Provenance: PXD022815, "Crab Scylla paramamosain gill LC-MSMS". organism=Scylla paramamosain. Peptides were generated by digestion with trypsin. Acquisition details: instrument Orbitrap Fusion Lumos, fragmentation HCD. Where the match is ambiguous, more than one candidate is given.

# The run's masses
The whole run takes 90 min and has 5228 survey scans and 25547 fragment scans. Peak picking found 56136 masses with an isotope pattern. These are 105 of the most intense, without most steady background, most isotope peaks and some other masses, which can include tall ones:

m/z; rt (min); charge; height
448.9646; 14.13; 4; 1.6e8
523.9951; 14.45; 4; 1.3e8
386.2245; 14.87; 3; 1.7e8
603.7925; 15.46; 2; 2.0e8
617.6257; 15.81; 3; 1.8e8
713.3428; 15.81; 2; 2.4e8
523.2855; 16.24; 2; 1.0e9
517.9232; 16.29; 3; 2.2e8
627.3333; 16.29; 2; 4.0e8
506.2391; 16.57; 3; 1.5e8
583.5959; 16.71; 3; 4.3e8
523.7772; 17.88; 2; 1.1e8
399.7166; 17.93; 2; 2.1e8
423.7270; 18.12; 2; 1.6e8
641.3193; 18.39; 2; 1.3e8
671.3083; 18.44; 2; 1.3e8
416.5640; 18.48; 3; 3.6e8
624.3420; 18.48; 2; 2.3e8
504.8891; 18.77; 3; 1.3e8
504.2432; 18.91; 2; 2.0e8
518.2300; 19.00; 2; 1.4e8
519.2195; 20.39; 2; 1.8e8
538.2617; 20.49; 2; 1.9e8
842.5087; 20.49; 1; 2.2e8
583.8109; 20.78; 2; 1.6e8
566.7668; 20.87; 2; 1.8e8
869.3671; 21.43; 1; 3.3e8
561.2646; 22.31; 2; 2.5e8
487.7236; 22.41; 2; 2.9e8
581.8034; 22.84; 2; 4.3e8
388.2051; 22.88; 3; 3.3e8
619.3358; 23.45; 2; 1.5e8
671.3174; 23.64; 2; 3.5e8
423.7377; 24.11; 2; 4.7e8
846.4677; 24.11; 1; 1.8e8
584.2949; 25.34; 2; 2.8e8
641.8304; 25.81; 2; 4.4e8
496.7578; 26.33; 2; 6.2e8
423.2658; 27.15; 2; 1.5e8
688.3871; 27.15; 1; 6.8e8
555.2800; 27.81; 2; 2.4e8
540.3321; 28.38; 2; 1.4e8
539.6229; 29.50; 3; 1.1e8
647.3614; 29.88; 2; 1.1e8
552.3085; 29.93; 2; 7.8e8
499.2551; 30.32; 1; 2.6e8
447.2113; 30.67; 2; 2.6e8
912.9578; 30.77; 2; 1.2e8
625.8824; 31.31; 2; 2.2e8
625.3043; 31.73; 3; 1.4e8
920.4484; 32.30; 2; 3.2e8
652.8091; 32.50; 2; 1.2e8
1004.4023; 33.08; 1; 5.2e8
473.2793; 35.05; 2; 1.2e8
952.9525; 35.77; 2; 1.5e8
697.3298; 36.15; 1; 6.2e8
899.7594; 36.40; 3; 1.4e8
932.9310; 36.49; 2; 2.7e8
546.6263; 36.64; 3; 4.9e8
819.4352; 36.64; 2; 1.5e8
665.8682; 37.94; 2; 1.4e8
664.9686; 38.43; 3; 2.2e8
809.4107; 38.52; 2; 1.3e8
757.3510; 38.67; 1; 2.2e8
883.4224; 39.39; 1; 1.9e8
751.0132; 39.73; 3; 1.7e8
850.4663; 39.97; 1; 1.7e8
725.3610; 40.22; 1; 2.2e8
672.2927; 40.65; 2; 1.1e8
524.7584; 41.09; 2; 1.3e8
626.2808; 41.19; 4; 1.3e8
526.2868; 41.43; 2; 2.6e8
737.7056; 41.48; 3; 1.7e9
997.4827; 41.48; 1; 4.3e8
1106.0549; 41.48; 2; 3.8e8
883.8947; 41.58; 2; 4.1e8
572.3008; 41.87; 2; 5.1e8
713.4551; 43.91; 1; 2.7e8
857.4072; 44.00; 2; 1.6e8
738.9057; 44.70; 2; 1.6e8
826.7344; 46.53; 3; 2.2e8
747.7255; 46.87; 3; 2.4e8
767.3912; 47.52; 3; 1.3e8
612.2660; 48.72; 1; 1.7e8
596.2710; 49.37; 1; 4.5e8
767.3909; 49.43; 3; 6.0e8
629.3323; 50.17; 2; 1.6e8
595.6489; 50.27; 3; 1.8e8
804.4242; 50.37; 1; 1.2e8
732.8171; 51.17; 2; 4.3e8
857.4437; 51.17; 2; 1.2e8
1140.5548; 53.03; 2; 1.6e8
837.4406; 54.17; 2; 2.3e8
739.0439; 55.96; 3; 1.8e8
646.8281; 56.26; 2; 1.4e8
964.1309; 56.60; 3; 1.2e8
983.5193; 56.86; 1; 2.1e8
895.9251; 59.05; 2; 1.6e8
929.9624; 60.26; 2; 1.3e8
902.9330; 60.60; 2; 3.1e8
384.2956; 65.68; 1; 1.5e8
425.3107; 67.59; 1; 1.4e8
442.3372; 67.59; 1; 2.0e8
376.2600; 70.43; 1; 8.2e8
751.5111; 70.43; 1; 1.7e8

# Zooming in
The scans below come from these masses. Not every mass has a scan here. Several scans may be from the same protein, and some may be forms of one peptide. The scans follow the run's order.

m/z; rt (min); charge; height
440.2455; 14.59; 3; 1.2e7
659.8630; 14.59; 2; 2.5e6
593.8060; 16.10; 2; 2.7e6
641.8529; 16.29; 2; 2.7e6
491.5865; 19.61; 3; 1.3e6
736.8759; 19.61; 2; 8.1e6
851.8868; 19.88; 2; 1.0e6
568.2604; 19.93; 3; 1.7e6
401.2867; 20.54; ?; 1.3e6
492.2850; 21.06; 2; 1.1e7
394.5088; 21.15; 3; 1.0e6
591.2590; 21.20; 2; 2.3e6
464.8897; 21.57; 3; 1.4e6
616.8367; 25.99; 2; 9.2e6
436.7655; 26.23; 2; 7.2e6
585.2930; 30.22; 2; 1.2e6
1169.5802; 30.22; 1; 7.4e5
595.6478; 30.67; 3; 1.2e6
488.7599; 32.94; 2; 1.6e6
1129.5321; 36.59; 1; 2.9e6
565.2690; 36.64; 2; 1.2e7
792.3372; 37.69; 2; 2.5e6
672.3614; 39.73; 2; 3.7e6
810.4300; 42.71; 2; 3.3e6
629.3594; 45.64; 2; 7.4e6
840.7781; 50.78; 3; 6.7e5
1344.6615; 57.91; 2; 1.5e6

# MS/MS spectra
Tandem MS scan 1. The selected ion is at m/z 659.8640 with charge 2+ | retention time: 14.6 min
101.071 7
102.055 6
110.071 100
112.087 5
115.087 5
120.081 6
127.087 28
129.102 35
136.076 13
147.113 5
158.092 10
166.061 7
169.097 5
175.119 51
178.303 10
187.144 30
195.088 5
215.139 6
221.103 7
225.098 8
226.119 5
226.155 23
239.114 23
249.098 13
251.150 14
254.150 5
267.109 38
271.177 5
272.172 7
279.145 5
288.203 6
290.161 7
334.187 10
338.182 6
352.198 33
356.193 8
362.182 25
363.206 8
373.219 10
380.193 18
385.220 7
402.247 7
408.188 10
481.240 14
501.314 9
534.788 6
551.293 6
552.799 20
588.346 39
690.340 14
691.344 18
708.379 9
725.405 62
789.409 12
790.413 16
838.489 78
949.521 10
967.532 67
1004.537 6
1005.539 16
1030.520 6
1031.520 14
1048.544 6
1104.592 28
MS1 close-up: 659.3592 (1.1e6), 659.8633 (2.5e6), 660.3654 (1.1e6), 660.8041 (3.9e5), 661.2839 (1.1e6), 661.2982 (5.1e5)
Assignment: TIHELHSVNLR (0.99)
Source protein: Alcohol acetyltransferase (O3P69_013112, A0AAW0U1R3)
Fragment annotation:
y(1)	175.119
y(2)	288.203
y(3)	402.247
y(4)	501.314
y(5)	588.346
y(6)	725.405
y(6)(2+)	363.206
y(7)	838.489
y(8)	967.532
y(9)	1104.592
y(9)(2+)	552.799
b(2)	215.139
b(3)	352.198
b(4)	481.240
b(9)	1031.520
y(1)-NH3	158.092
y(2)-NH3	271.177
y(3)-NH3	385.220
y(6)-NH3	708.379
y(8)-H2O	949.521
b(3)-H2O	334.187
a(2)	187.144
int. HS	225.098
int. HE-CO	239.114
int. HE-H2O	249.098
int. IH	251.150
int. HE	267.109
int. LHS	338.182
int. IHE-H2O	362.182
int. IHE	380.193
Imm-E	102.055
Imm-H	110.071
Imm-R-NH3	112.087

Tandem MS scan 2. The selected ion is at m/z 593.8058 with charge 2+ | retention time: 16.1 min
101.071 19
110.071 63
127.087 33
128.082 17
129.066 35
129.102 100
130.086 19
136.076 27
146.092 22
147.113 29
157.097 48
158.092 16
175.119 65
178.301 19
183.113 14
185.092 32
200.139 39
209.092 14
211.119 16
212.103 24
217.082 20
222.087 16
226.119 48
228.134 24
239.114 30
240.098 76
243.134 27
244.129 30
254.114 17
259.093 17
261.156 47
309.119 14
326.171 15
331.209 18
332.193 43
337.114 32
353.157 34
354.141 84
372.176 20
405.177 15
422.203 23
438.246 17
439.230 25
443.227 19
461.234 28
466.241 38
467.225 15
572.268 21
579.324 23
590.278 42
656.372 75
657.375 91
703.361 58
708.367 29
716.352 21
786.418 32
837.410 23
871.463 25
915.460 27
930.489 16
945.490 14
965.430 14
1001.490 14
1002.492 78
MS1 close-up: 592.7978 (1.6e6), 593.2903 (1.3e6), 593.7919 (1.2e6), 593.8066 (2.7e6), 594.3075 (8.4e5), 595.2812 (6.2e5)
Assignment: QQNIIEEANK (0.99)
Source protein: Alcohol acetyltransferase (O3P69_013112, A0AAW0U1R3)
Fragment annotation:
y(1)	147.113
y(2)	261.156
y(3)	332.193
y(4)	461.234
y(5)	590.278
y(6)	703.361
y(8)	930.489
y(1)-H2O	129.102
y(1)-NH3	130.086
y(2)-NH3	244.129
y(4)-H2O	443.227
y(5)-H2O	572.268
b(2)-H2O	239.114
b(2)-NH3	240.098
b(3)-H2O	353.157
b(3)-NH3	354.141
b(4)-H2O	466.241
b(4)-NH3	467.225
b(5)-H2O	579.324
b(6)-H2O	708.367
b(7)-H2O	837.410
a(1)	101.071
int. IEE	372.176

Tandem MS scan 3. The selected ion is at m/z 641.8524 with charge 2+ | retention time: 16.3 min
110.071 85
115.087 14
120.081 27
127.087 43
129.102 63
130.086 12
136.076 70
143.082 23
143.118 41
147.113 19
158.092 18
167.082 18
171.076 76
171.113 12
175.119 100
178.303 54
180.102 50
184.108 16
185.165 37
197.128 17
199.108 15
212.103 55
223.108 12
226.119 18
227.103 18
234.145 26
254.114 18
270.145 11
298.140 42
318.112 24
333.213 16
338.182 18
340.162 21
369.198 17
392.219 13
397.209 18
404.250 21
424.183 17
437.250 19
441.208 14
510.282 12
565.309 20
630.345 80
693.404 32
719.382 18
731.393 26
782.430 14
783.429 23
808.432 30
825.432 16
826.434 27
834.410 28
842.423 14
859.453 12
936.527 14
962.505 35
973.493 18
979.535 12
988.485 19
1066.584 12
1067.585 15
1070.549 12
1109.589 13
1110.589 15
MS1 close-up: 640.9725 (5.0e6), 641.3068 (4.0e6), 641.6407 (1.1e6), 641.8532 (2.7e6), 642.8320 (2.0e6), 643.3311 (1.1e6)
Assignment: IVPNQTPEAVSK (0.99)
Source protein: Chitin-binding type-2 domain-containing protein (O3P69_003847, A0AAW0UEY8)
Fragment annotation:
y(1)	147.113
y(2)	234.145
y(3)	333.213
y(4)	404.250
y(6)	630.345
y(7)	731.393
y(8)	859.453
y(9)	973.493
y(10)	1070.549
y(1)-H2O	129.102
y(1)-NH3	130.086
y(8)-NH3	842.423
a(2)	185.165

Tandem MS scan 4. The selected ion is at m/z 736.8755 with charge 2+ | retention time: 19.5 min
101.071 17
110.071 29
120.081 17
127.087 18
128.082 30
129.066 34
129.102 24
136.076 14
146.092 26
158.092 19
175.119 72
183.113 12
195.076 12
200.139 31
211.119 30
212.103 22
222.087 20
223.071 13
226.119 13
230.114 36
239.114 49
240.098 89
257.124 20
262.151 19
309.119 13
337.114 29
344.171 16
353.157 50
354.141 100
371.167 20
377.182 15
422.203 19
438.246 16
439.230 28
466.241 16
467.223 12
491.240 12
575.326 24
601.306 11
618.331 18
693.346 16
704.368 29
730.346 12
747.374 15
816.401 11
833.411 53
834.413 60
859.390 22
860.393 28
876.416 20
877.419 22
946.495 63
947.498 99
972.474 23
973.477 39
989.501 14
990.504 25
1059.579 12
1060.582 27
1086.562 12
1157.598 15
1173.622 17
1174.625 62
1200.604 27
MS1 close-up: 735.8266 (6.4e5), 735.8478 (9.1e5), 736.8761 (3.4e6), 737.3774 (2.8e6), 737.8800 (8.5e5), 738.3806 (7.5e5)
Relative to scan 2, this peptide measures about 286.14 Da heavier. Shifted by that mass: that scan's y(3) to 618.331 (y(5) here), y(4) to 747.374 (y(6) here), y(5) to 876.416 (y(7) here), y(6) to 989.501 (y(8) here).
Assignment: QQNIIEEANK[Carbamyl]SR (0.80)
Source protein: Alcohol acetyltransferase (O3P69_013112, A0AAW0U1R3), if the peptide is right
Fragment annotation:
y(1)	175.119
y(2)	262.151
y(5)	618.331
y(6)	747.374
y(7)	876.416
y(8)	989.501
b(2)	257.124
b(3)	371.167
y(1)-NH3	158.092
y(5)-NH3	601.306
y(6)-NH3	730.346
y(7)-NH3	859.390
y(8)-NH3	972.474
b(2)-H2O	239.114
b(2)-NH3	240.098
b(3)-H2O	353.157
b(3)-NH3	354.141
b(4)-H2O	466.241
b(4)-NH3	467.223
a(1)	101.071

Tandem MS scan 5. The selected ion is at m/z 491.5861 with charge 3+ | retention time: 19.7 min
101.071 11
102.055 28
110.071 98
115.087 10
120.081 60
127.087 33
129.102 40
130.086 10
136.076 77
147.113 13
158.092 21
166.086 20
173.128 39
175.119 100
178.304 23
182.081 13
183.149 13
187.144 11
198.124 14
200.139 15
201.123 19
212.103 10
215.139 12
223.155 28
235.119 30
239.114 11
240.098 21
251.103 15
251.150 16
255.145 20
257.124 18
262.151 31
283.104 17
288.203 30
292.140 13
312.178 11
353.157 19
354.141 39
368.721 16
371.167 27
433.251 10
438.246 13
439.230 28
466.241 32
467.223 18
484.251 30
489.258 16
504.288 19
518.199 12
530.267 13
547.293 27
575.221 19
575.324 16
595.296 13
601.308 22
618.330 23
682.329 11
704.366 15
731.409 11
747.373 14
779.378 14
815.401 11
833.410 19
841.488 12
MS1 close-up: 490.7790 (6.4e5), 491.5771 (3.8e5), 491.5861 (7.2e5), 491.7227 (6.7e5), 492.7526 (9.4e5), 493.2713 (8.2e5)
Against scan 2, this peptide measures about 286.14 Da heavier. Shifted by that mass: that scan's y(1) to 433.251 (y(3) here), y(2) to 547.293 (y(4) here), y(3) to 618.330 (y(5) here), y(4) to 747.373 (y(6) here).
Assignment: QQNIIEEANK[Carbamyl]SR (0.90)
Source protein: Alcohol acetyltransferase (O3P69_013112, A0AAW0U1R3)
Fragment annotation:
y(1)	175.119
y(2)	262.151
y(3)	433.251
y(4)	547.293
y(5)	618.330
y(6)	747.373
b(2)	257.124
b(3)	371.167
b(4)	484.251
y(1)-NH3	158.092
y(4)-NH3	530.267
y(5)-NH3	601.308
b(2)-H2O	239.114
b(2)-NH3	240.098
b(3)-H2O	353.157
b(3)-NH3	354.141
b(4)-H2O	466.241
b(4)-NH3	467.223
a(1)	101.071
Imm-E	102.055

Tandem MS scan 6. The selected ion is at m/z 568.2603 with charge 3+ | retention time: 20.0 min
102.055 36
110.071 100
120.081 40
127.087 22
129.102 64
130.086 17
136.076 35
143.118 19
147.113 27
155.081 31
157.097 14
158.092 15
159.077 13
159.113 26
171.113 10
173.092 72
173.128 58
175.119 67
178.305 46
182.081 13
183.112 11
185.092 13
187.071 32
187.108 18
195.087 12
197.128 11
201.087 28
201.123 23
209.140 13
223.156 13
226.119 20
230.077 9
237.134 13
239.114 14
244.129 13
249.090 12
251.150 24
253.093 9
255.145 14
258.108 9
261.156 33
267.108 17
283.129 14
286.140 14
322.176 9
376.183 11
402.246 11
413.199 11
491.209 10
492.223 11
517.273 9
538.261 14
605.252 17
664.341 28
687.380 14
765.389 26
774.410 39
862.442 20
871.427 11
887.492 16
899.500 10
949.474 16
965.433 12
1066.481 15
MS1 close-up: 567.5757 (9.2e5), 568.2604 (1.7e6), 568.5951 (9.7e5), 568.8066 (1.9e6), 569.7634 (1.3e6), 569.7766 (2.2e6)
Assignment: AEGLEHTFNVNDDNK (0.99)
Source protein: Alpha-2-macroglobulin (a2m, S6DEP8)
Fragment annotation:
y(1)	147.113
y(2)	261.156
y(3)	376.183
y(4)	491.209
y(5)	605.252
y(8)	965.433
y(9)	1066.481
b(2)	201.087
b(3)	258.108
y(1)-H2O	129.102
y(1)-NH3	130.086
y(2)-NH3	244.129
a(2)	173.092
Imm-E	102.055
Imm-H	110.071
Imm-F	120.081

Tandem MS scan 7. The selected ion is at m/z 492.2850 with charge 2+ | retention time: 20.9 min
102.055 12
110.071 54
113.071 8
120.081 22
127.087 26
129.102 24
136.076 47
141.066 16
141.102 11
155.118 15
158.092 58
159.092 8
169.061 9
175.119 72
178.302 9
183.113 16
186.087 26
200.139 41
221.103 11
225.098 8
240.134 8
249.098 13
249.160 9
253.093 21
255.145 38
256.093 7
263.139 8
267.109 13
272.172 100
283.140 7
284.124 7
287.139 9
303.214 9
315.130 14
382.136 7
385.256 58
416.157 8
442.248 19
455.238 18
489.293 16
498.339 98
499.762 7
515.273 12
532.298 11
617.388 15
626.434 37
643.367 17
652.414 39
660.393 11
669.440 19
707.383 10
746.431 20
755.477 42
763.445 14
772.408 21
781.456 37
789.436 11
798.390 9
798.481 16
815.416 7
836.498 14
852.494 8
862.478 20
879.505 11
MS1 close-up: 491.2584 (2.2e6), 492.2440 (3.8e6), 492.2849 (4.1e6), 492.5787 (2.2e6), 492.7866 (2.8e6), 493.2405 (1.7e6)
Assignment: NAEK[Carbamyl]LIPR (0.90)
Source protein: Alcohol acetyltransferase (O3P69_013112, A0AAW0U1R3)
Fragment annotation:
y(1)	175.119
y(2)	272.172
y(3)	385.256
y(4)	498.339
y(5)	669.440
y(6)	798.481
b(2)	186.087
b(3)	315.130
y(2)-NH3	255.145
y(5)-NH3	652.414
y(6)-NH3	781.456
y(7)-NH3	852.494
b(2)-NH3	169.061
a(2)	158.092
Imm-E	102.055

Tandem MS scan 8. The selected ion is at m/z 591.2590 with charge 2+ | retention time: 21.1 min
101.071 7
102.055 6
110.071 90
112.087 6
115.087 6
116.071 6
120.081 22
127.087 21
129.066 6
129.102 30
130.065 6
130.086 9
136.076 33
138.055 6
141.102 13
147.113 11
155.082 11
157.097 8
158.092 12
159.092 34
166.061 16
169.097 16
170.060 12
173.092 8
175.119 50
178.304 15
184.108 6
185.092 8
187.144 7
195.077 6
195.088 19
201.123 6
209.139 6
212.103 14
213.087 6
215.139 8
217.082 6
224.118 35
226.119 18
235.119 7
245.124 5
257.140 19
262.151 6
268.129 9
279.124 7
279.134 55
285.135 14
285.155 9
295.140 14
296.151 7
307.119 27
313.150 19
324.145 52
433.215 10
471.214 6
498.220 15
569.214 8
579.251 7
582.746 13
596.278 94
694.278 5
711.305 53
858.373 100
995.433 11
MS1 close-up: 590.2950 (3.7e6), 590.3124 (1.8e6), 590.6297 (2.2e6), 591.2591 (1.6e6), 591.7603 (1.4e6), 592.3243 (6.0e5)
Assignment: WHFDYGNSR (0.99)
Source protein: Galectin (O3P69_018574, A0AAW0T3N2)
Fragment annotation:
y(1)	175.119
y(2)	262.151
y(4)	433.215
y(5)	596.278
y(6)	711.305
y(7)	858.373
y(8)	995.433
y(8)(2+)	498.220
b(2)	324.145
b(3)	471.214
y(1)-NH3	158.092
y(2)-NH3	245.124
y(5)-NH3	579.251
y(6)-NH3	694.278
a(2)	296.151
precursor-NH3(2+)	582.746
int. HF-CO	257.140
int. HF	285.135
Imm-H	110.071
Imm-R-NH3	112.087
Imm-F	120.081
Imm-Y	136.076
Imm-W	159.092

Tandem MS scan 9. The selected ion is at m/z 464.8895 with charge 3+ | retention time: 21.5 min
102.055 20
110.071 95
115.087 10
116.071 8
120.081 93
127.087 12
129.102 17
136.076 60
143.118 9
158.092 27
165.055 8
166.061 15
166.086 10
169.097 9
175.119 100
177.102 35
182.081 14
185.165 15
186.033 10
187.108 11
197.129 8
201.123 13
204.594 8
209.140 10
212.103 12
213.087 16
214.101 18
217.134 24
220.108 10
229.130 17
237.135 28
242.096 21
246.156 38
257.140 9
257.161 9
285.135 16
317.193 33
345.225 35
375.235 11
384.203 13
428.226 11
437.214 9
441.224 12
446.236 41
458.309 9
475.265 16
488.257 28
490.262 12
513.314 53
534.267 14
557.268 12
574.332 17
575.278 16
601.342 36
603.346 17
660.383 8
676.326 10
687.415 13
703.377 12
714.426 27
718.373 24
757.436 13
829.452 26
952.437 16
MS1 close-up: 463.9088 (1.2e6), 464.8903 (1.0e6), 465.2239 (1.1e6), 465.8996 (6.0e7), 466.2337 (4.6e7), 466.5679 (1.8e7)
Assignment: GFVHFETEEAAR (0.99)
Source protein: Flavin-containing monooxygenase (O3P69_010688, A0AAW0TFL0)
Fragment annotation:
y(1)	175.119
y(2)	246.156
y(3)	317.193
y(4)	446.236
y(5)	575.278
y(6)	676.326
y(8)	952.437
b(4)	441.224
y(1)-NH3	158.092
y(2)-NH3	229.130
y(4)-H2O	428.226
y(5)-H2O	557.268
a(2)	177.102
int. VH-CO	209.140
int. VH	237.135
int. HF-CO	257.140
int. HF	285.135
int. FVH	384.203
Imm-E	102.055
Imm-H	110.071
Imm-F	120.081

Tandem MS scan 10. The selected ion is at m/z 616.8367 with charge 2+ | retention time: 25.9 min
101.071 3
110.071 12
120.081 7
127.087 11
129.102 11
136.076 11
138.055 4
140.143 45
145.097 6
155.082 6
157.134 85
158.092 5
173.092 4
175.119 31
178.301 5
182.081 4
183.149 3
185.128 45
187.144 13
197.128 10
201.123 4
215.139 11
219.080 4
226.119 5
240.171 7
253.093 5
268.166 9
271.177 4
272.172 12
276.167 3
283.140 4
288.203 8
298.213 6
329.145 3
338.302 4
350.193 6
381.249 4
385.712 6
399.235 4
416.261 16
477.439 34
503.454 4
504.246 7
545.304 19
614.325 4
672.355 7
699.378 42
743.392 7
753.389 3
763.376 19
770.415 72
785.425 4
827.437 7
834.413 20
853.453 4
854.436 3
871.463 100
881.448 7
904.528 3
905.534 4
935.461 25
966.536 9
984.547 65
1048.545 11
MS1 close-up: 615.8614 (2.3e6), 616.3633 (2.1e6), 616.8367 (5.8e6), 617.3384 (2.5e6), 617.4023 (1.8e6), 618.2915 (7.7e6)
Assignment: AILTAM[Oxidation]AEQLR (0.99)
Source protein: Alcohol acetyltransferase (O3P69_013112, A0AAW0U1R3)
Fragment annotation:
y(1)	175.119
y(2)	288.203
y(3)	416.261
y(4)	545.304
y(6)	763.376
y(7)	834.413
y(8)	935.461
y(9)	1048.545
b(2)	185.128
b(3)	298.213
y(1)-NH3	158.092
y(2)-NH3	271.177
y(3)-NH3	399.235
y(6)-CH4SO	699.378
y(7)-CH4SO	770.415
y(8)-CH4SO	871.463
y(9)-CH4SO	984.547
b(4)-H2O	381.249
a(2)	157.134
int. AEQ	329.145
Imm-Q	101.071

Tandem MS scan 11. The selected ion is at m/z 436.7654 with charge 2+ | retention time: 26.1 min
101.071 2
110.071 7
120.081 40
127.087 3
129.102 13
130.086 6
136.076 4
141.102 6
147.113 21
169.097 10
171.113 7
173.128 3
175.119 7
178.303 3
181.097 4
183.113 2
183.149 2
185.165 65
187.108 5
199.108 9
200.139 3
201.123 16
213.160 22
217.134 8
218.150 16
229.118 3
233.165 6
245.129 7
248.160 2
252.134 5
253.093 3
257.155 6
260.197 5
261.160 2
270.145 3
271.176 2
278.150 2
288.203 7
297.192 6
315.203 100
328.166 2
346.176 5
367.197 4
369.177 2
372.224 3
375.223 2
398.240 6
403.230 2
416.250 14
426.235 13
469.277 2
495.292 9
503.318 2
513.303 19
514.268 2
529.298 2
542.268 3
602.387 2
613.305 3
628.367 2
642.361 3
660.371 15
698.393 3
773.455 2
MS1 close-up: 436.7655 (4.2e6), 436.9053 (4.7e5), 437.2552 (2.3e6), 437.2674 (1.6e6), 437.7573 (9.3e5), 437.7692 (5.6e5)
Assignment: VLFPTPAK (0.99)
Source protein: Alcohol acetyltransferase (O3P69_013112, A0AAW0U1R3)
Fragment annotation:
y(1)	147.113
y(2)	218.150
y(3)	315.203
y(4)	416.250
y(5)	513.303
y(5)(2+)	257.155
y(6)	660.371
y(7)	773.455
b(2)	213.160
y(1)-H2O	129.102
y(1)-NH3	130.086
y(2)-H2O	200.139
y(2)-NH3	201.123
y(3)-H2O	297.192
y(4)-H2O	398.240
y(5)-H2O	495.292
y(6)-H2O	642.361
a(2)	185.165
int. PA-CO	141.102
int. PA	169.097
int. PT-CO	171.113
int. PT-H2O	181.097
int. PT	199.108
int. FP-CO	217.134
int. LF-CO	233.165
int. FP	245.129
int. TPA-H2O	252.134
int. LF	261.160
int. TPA	270.145
int. FPT-H2O	328.166
int. FPT	346.176
int. PTPA	367.197
Imm-F	120.081

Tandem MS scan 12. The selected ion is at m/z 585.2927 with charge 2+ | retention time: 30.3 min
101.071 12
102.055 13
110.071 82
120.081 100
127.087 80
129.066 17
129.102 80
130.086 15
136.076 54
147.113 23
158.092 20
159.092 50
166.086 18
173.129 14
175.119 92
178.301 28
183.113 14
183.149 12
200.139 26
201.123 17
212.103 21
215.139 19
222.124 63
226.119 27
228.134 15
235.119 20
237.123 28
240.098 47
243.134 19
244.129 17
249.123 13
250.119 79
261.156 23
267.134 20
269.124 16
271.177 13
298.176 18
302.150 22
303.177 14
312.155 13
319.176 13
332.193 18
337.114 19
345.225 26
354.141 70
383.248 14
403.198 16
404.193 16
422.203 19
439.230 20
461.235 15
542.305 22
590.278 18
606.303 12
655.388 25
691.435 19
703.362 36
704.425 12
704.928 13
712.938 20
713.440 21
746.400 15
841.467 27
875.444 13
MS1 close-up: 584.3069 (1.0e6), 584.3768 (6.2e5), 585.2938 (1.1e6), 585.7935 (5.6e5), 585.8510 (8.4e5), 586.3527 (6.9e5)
Relative to scan 2, the neutral mass is about 17.03 Da lighter. The peaks in common include scan 2's y(1), y(2), y(3), y(4), y(5) and y(6).
Assignment: [Gln->pyro-Glu]-QQNIIEEANK (0.99)
Source protein: Alcohol acetyltransferase (O3P69_013112, A0AAW0U1R3)
Fragment annotation:
y(1)	147.113
y(2)	261.156
y(3)	332.193
y(4)	461.235
y(5)	590.278
y(6)	703.362
b(2)	240.098
b(3)	354.141
y(1)-H2O	129.102
y(1)-NH3	130.086
y(2)-NH3	244.129
b(3)-NH3	337.114
a(2)	212.103
Imm-Q	101.071
Imm-E	102.055

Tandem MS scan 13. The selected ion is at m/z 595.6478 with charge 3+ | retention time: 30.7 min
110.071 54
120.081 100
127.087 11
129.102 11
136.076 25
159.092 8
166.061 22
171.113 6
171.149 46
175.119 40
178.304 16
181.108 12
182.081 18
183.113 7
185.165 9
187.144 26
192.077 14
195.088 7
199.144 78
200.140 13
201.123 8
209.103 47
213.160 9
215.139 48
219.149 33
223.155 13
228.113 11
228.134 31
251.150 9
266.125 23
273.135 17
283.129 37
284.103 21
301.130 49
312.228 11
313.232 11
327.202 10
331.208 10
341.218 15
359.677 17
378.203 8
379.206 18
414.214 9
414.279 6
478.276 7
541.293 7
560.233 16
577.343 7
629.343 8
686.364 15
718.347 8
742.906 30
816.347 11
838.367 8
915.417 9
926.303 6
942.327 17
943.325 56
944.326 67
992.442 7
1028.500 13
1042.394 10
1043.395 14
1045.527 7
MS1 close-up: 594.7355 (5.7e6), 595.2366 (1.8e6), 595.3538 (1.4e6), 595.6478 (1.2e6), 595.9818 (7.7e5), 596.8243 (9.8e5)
Assignment: YHLNLVLVDEEERR (0.90)
Source protein: Vacuolar protein sorting-associated protein 26 (O3P69_000392, A0AAW0UW15)
Fragment annotation:
y(1)	175.119
y(5)	718.347
y(5)(2+)	359.677
y(8)	1045.527
y(10)(2+)	629.343
y(11)(2+)	686.364
y(12)(2+)	742.906
y(13)(3+)	541.293
b(2)	301.130
b(3)	414.214
y(6)-NH3	816.347
y(7)-NH3	915.417
y(8)-NH3	1028.500
a(2)	273.135
int. VLV	312.228
int. NLV	327.202
int. LNL	341.218
int. HLNL	478.276
Imm-H	110.071
Imm-Y	136.076

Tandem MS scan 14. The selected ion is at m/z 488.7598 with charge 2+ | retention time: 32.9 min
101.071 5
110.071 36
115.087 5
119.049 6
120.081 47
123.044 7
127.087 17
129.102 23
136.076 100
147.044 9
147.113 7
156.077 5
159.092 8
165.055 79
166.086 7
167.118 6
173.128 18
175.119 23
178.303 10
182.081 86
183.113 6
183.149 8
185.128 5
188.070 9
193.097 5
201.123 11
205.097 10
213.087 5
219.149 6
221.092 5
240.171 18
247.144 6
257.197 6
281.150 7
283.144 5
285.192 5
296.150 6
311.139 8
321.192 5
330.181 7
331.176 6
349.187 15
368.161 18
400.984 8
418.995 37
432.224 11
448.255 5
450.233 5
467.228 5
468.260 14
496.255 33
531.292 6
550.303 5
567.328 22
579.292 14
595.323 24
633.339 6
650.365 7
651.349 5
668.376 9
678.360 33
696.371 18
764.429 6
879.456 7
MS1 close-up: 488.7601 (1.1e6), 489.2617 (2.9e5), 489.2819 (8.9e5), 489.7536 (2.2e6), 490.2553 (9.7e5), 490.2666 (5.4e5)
Assignment: KGYFVTVY (0.99)
Source protein: Alcohol acetyltransferase (O3P69_013112, A0AAW0U1R3)
Fragment annotation:
y(1)	182.081
y(2)	281.150
b(3)	349.187
b(4)	496.255
b(5)	595.323
b(6)	696.371
b(3)-H2O	331.176
b(6)-H2O	678.360
a(3)	321.192
a(4)	468.260
a(5)	567.328
a(6)	668.376
int. GYF	368.161
int. GYFV	467.228
Imm-F	120.081
Imm-Y	136.076

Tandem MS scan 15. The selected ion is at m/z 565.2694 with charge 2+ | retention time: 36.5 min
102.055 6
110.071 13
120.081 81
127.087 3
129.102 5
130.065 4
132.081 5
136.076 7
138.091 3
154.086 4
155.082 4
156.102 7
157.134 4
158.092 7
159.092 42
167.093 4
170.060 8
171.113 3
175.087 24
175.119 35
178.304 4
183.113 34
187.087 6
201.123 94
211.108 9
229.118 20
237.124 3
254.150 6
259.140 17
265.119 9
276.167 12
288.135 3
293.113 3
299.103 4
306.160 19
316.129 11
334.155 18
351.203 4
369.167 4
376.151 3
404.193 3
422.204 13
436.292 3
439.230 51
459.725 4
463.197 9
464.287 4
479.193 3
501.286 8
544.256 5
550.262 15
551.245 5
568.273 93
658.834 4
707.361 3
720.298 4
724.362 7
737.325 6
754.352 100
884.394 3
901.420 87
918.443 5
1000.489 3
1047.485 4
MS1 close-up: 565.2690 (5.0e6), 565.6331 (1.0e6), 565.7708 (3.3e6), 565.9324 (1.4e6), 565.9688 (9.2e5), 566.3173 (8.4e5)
Assignment: EVFWEYTR (0.99)
Source protein: Alcohol acetyltransferase (O3P69_013112, A0AAW0U1R3)
Fragment annotation:
y(1)	175.119
y(2)	276.167
y(3)	439.230
y(4)	568.273
y(5)	754.352
y(6)	901.420
y(7)	1000.489
b(2)	229.118
y(1)-NH3	158.092
y(2)-NH3	259.140
y(3)-NH3	422.204
y(4)-H2O	550.262
y(4)-NH3	551.245
y(5)-NH3	737.325
y(5)-NH3(2+)	369.167
y(6)-NH3	884.394
b(2)-H2O	211.108
b(4)-H2O	544.256
a(1)	102.055
a(2)	201.123
int. YT-CO	237.124
int. YT	265.119
int. WE-CO	288.135
int. EY	293.113
int. FW-CO	306.160
int. WE	316.129
int. FW	334.155
int. FWE	463.197
int. WEY	479.193
Imm-F	120.081
Imm-Y	136.076
Imm-W	159.092

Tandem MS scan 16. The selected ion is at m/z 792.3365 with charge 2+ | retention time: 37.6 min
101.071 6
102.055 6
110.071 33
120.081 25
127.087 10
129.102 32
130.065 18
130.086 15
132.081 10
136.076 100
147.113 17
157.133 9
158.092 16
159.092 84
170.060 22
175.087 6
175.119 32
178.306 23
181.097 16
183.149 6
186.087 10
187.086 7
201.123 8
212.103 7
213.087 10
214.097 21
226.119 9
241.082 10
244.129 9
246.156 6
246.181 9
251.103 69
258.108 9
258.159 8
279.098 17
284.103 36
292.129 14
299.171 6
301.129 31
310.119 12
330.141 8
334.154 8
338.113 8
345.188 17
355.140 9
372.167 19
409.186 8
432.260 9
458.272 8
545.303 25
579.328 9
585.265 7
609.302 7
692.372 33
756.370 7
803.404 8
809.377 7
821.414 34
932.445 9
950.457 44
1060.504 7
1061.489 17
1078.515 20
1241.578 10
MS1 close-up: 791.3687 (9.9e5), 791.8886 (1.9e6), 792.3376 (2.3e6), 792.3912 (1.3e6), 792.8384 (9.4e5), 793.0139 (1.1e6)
Assignment: DYYQEEFSISM[Oxidation]R (0.55)
Source protein: Alpha-2-macroglobulin (a2m, S6DEP8), if the peptide is right
Fragment annotation:
y(1)	175.119
y(3)	409.186
y(5)	609.302
y(6)	756.370
b(2)	279.098
y(1)-NH3	158.092
y(3)-CH4SO	345.188
y(4)-CH4SO	458.272
y(5)-CH4SO	545.303
y(6)-CH4SO	692.372
y(7)-CH4SO	821.414
y(8)-CH4SO	950.457
y(9)-CH4SO	1078.515
y(10)-CH4SO	1241.578
a(2)	251.103
Imm-Q	101.071
Imm-E	102.055
Imm-F	120.081
Imm-Y	136.076

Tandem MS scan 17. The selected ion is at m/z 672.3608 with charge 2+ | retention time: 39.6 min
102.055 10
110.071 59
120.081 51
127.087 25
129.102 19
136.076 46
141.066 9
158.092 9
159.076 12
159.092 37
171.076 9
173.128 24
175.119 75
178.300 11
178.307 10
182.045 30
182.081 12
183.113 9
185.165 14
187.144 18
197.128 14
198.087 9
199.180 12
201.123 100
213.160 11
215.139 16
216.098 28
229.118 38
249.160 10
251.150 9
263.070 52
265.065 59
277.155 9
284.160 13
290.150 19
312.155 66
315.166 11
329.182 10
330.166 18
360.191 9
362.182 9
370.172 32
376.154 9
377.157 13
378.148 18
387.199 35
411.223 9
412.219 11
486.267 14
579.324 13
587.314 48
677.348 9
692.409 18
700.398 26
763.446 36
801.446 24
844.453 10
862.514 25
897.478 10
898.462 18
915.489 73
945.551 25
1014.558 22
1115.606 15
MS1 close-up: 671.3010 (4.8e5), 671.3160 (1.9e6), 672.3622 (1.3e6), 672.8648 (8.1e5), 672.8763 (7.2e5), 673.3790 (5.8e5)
Assignment: DLTVNTITVPDR (0.99)
Source protein: Alpha-2-macroglobulin (a2m, S6DEP8)
Fragment annotation:
y(1)	175.119
y(3)	387.199
y(4)	486.267
y(5)	587.314
y(6)	700.398
y(7)	801.446
y(8)	915.489
y(9)	1014.558
y(10)	1115.606
b(2)	229.118
b(3)	330.166
y(1)-NH3	158.092
y(3)-NH3	370.172
y(8)-H2O	897.478
y(8)-NH3	898.462
b(3)-H2O	312.155
b(4)-H2O	411.223
a(2)	201.123
int. LT-CO	187.144
int. VP	197.128
int. NT-H2O	198.087
int. LT	215.139
int. NT	216.098
int. TVN	315.166
int. NTI	329.182

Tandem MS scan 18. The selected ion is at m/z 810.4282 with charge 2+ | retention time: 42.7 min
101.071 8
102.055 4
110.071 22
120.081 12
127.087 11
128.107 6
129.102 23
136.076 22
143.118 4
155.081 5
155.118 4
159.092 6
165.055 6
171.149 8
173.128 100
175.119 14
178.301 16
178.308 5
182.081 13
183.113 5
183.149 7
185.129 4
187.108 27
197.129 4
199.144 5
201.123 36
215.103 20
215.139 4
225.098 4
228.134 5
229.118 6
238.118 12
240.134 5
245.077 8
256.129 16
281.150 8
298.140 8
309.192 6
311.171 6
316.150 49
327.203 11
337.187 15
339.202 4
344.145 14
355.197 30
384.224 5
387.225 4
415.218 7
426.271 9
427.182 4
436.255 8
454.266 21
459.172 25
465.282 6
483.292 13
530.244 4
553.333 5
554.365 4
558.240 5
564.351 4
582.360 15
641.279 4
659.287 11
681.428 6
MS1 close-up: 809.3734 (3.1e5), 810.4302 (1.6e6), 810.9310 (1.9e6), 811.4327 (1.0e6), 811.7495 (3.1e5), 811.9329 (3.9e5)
Assignment: TVDVEDVKPGTVVVY (0.70)
Source protein: Alpha-2-macroglobulin (a2m, S6DEP8), if the peptide is right
Fragment annotation:
y(1)	182.081
y(2)	281.150
b(2)	201.123
b(3)	316.150
b(4)	415.218
b(6)	659.287
b(2)-H2O	183.113
b(3)-H2O	298.140
b(6)-H2O	641.279
a(2)	173.128
a(4)	387.225
int. PGT-H2O	238.118
int. PGT	256.129
int. DVE	344.145
int. PGTV	355.197
int. KPGT	384.224
int. PGTVV	454.266
int. DVED	459.172
int. PGTVVV	553.333
Imm-E	102.055
Imm-Y	136.076

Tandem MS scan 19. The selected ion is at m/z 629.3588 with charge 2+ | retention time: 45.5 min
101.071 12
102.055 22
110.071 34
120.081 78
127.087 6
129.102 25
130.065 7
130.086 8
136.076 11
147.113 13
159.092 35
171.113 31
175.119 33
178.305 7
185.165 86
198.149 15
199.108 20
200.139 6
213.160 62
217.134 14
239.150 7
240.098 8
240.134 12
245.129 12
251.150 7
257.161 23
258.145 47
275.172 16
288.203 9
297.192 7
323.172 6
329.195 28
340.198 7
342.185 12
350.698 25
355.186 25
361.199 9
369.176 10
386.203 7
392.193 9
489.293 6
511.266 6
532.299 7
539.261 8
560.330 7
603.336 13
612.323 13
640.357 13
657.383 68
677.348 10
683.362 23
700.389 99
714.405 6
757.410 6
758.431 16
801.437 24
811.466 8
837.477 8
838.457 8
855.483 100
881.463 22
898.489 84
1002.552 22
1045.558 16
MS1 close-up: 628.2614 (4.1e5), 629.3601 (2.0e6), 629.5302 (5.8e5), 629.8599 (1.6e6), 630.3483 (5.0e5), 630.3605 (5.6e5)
Compared with scan 11, this peptide measures about 385.19 Da heavier. Recurring here: scan 11's b(2). Moved by the same mass: scan 11's y(1) to 532.299 (y(3) here), y(2) to 603.336 (y(4) here), y(3) to 700.389 (y(5) here), y(4) to 801.437 (y(6) here), y(5) to 898.489 (y(7) here).
Assignment: VLFPTPAK[Carbamyl]WR (0.85)
Source protein: Alcohol acetyltransferase (O3P69_013112, A0AAW0U1R3)
Fragment annotation:
y(1)	175.119
y(2)	361.199
y(3)	532.299
y(4)	603.336
y(5)	700.389
y(5)(2+)	350.698
y(6)	801.437
y(7)	898.489
y(8)	1045.558
b(2)	213.160
y(5)-NH3	683.362
y(5)-NH3(2+)	342.185
y(7)-NH3	881.463
a(2)	185.165
int. PT-CO	171.113
int. PT	199.108
int. FP-CO	217.134
int. FP	245.129
int. PAK[Carbamyl]	340.198
Imm-F	120.081
Imm-W	159.092

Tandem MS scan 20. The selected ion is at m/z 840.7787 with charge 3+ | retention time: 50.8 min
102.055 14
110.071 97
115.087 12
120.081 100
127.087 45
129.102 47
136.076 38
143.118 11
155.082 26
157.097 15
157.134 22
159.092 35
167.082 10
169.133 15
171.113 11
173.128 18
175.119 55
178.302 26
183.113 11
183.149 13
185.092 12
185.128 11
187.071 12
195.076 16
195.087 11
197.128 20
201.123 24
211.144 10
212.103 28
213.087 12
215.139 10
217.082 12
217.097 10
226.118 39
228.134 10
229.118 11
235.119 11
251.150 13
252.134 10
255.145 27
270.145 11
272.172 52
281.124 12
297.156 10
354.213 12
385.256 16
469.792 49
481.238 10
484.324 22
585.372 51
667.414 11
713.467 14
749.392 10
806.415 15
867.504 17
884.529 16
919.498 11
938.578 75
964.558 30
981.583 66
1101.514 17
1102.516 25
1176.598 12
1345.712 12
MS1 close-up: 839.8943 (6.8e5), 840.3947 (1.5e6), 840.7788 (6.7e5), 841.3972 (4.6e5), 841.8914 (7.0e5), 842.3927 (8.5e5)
Assignment: NPSLSLHGIEGAFSEPGAK[Carbamyl]TVIPR (0.80)
Source protein: Chitin-binding type-2 domain-containing protein (O3P69_003847, A0AAW0UEY8), if the peptide is right
Fragment annotation:
y(1)	175.119
y(2)	272.172
y(3)	385.256
y(4)	484.324
y(5)	585.372
y(8)	884.529
y(9)	981.583
b(2)	212.103
b(7)	749.392
b(8)	806.415
b(9)	919.498
b(12)	1176.598
y(2)-NH3	255.145
y(8)-NH3	867.504
y(9)-NH3	964.558
b(2)-NH3	195.076
b(3)-H2O	281.124
b(5)-H2O	481.238
int. PG-CO	127.087
int. GI-CO	143.118
int. PG	155.082
int. PS-CO	157.097
int. PS-H2O	167.082
int. GI	171.113
int. SL-CO	173.128
int. SL-H2O	183.113
int. IP-CO	183.149
int. PS	185.092
int. EG	187.071
int. HG	195.087
int. SL	201.123
int. IP	211.144
int. SE	217.082
int. PGA	226.118
int. LH	251.150
Imm-E	102.055
Imm-H	110.071
Imm-F	120.081

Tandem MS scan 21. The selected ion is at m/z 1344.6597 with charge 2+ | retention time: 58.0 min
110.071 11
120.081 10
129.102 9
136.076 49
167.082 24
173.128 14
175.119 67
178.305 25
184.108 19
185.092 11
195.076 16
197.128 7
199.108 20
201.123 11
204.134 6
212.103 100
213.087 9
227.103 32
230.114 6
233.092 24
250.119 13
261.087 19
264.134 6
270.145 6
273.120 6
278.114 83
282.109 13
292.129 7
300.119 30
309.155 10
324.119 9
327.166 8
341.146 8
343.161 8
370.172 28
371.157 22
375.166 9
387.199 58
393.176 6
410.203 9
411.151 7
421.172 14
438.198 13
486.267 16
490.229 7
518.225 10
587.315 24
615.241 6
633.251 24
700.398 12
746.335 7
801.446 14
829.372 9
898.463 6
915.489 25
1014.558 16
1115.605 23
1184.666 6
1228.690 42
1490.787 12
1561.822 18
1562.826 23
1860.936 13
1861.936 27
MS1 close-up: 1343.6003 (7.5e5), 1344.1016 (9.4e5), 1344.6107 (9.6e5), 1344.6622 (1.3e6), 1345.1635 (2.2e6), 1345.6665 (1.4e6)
Compared with scan 17, this peptide measures about 1344.60 Da heavier. The peaks in common include that scan's y(3), y(4), y(5), y(6), y(7), y(8), y(9) and y(10).
Assignment: YNIPNPEPSDAFDLTVNTITVPDR (0.99)
Source protein: Alpha-2-macroglobulin (a2m, S6DEP8)
Fragment annotation:
y(1)	175.119
y(3)	387.199
y(4)	486.267
y(5)	587.315
y(6)	700.398
y(7)	801.446
y(8)	915.489
y(9)	1014.558
y(10)	1115.605
y(11)	1228.690
y(13)	1490.787
y(14)	1561.822
y(17)	1860.936
b(2)	278.114
y(2)-NH3	273.120
y(3)-NH3	370.172
y(8)-NH3	898.463
b(2)-NH3	261.087
a(2)	250.119
int. PS-H2O	167.082
int. TV-CO	173.128
int. PN-CO	184.108
int. PS	185.092
int. VP	197.128
int. PE-CO	199.108
int. TV	201.123
int. PN	212.103
int. PD	213.087
int. PE	227.103
int. PSD-H2O	282.109
int. PSD	300.119
int. PNP	309.155
int. NPE	341.146
int. PSDA	371.157
int. SDAF	421.172
int. PNPE	438.198
int. PSDAF	518.225
int. PSDAFD	633.251
Imm-F	120.081
Imm-Y	136.076
y(14) isotope	1562.826
y(17) isotope	1861.936

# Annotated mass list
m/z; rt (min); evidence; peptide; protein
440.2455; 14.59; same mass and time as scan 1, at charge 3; TIHELHSVNLR; Alcohol acetyltransferase (A0AAW0U1R3)
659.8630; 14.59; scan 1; TIHELHSVNLR; Alcohol acetyltransferase (A0AAW0U1R3)
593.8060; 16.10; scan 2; QQNIIEEANK; Alcohol acetyltransferase (A0AAW0U1R3)
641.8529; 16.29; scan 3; IVPNQTPEAVSK; Chitin-binding type-2 domain-containing protein (A0AAW0UEY8)
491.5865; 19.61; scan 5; QQNIIEEANK[Carbamyl]SR; Alcohol acetyltransferase (A0AAW0U1R3)
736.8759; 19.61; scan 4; QQNIIEEANK[Carbamyl]SR (uncertain); Alcohol acetyltransferase (A0AAW0U1R3), if the peptide is right
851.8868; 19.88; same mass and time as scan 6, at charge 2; AEGLEHTFNVNDDNK; a2m
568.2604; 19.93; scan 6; AEGLEHTFNVNDDNK; a2m
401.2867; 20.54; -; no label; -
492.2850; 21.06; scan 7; NAEK[Carbamyl]LIPR; Alcohol acetyltransferase (A0AAW0U1R3)
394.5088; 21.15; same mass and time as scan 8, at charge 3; WHFDYGNSR; Galectin (A0AAW0T3N2)
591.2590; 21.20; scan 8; WHFDYGNSR; Galectin (A0AAW0T3N2)
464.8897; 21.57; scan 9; GFVHFETEEAAR; Flavin-containing monooxygenase (A0AAW0TFL0)
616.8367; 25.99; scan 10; AILTAM[Oxidation]AEQLR; Alcohol acetyltransferase (A0AAW0U1R3)
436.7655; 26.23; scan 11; VLFPTPAK; Alcohol acetyltransferase (A0AAW0U1R3)
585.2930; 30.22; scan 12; [Gln->pyro-Glu]-QQNIIEEANK; Alcohol acetyltransferase (A0AAW0U1R3)
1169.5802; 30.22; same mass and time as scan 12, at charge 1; [Gln->pyro-Glu]-QQNIIEEANK; Alcohol acetyltransferase (A0AAW0U1R3)
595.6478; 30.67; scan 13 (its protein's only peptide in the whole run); YHLNLVLVDEEERR; Vacuolar protein sorting-associated protein 26 (A0AAW0UW15) (rests on one peptide)
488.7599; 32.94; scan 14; KGYFVTVY; Alcohol acetyltransferase (A0AAW0U1R3)
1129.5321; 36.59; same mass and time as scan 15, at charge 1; EVFWEYTR; Alcohol acetyltransferase (A0AAW0U1R3)
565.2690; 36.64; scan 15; EVFWEYTR; Alcohol acetyltransferase (A0AAW0U1R3)
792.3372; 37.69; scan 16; DYYQEEFSISM[Oxidation]R (uncertain); a2m, if the peptide is right
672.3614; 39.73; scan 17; DLTVNTITVPDR; a2m
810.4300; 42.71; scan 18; TVDVEDVKPGTVVVY (uncertain); a2m, if the peptide is right
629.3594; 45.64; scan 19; VLFPTPAK[Carbamyl]WR; Alcohol acetyltransferase (A0AAW0U1R3)
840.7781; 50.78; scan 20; NPSLSLHGIEGAFSEPGAK[Carbamyl]TVIPR (uncertain); Chitin-binding type-2 domain-containing protein (A0AAW0UEY8), if the peptide is right
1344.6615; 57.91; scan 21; YNIPNPEPSDAFDLTVNTITVPDR; a2m

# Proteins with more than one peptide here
- Scans 1, 2, 5, 7, 10, 11, 12, 14, 15 and 19: 9 peptides of Alcohol acetyltransferase (O3P69_013112, A0AAW0U1R3). These scans cover residues 26-33, 194-204, 210-229, 294-304 and 324-341 of its 462 residues. Scan 4 may belong here too.
- Scans 6, 17 and 21: 3 peptides of Alpha-2-macroglobulin (a2m, S6DEP8). These scans cover residues 1308-1322 and 1355-1378 of its 1495 residues. Scans 16 and 18 may belong here too.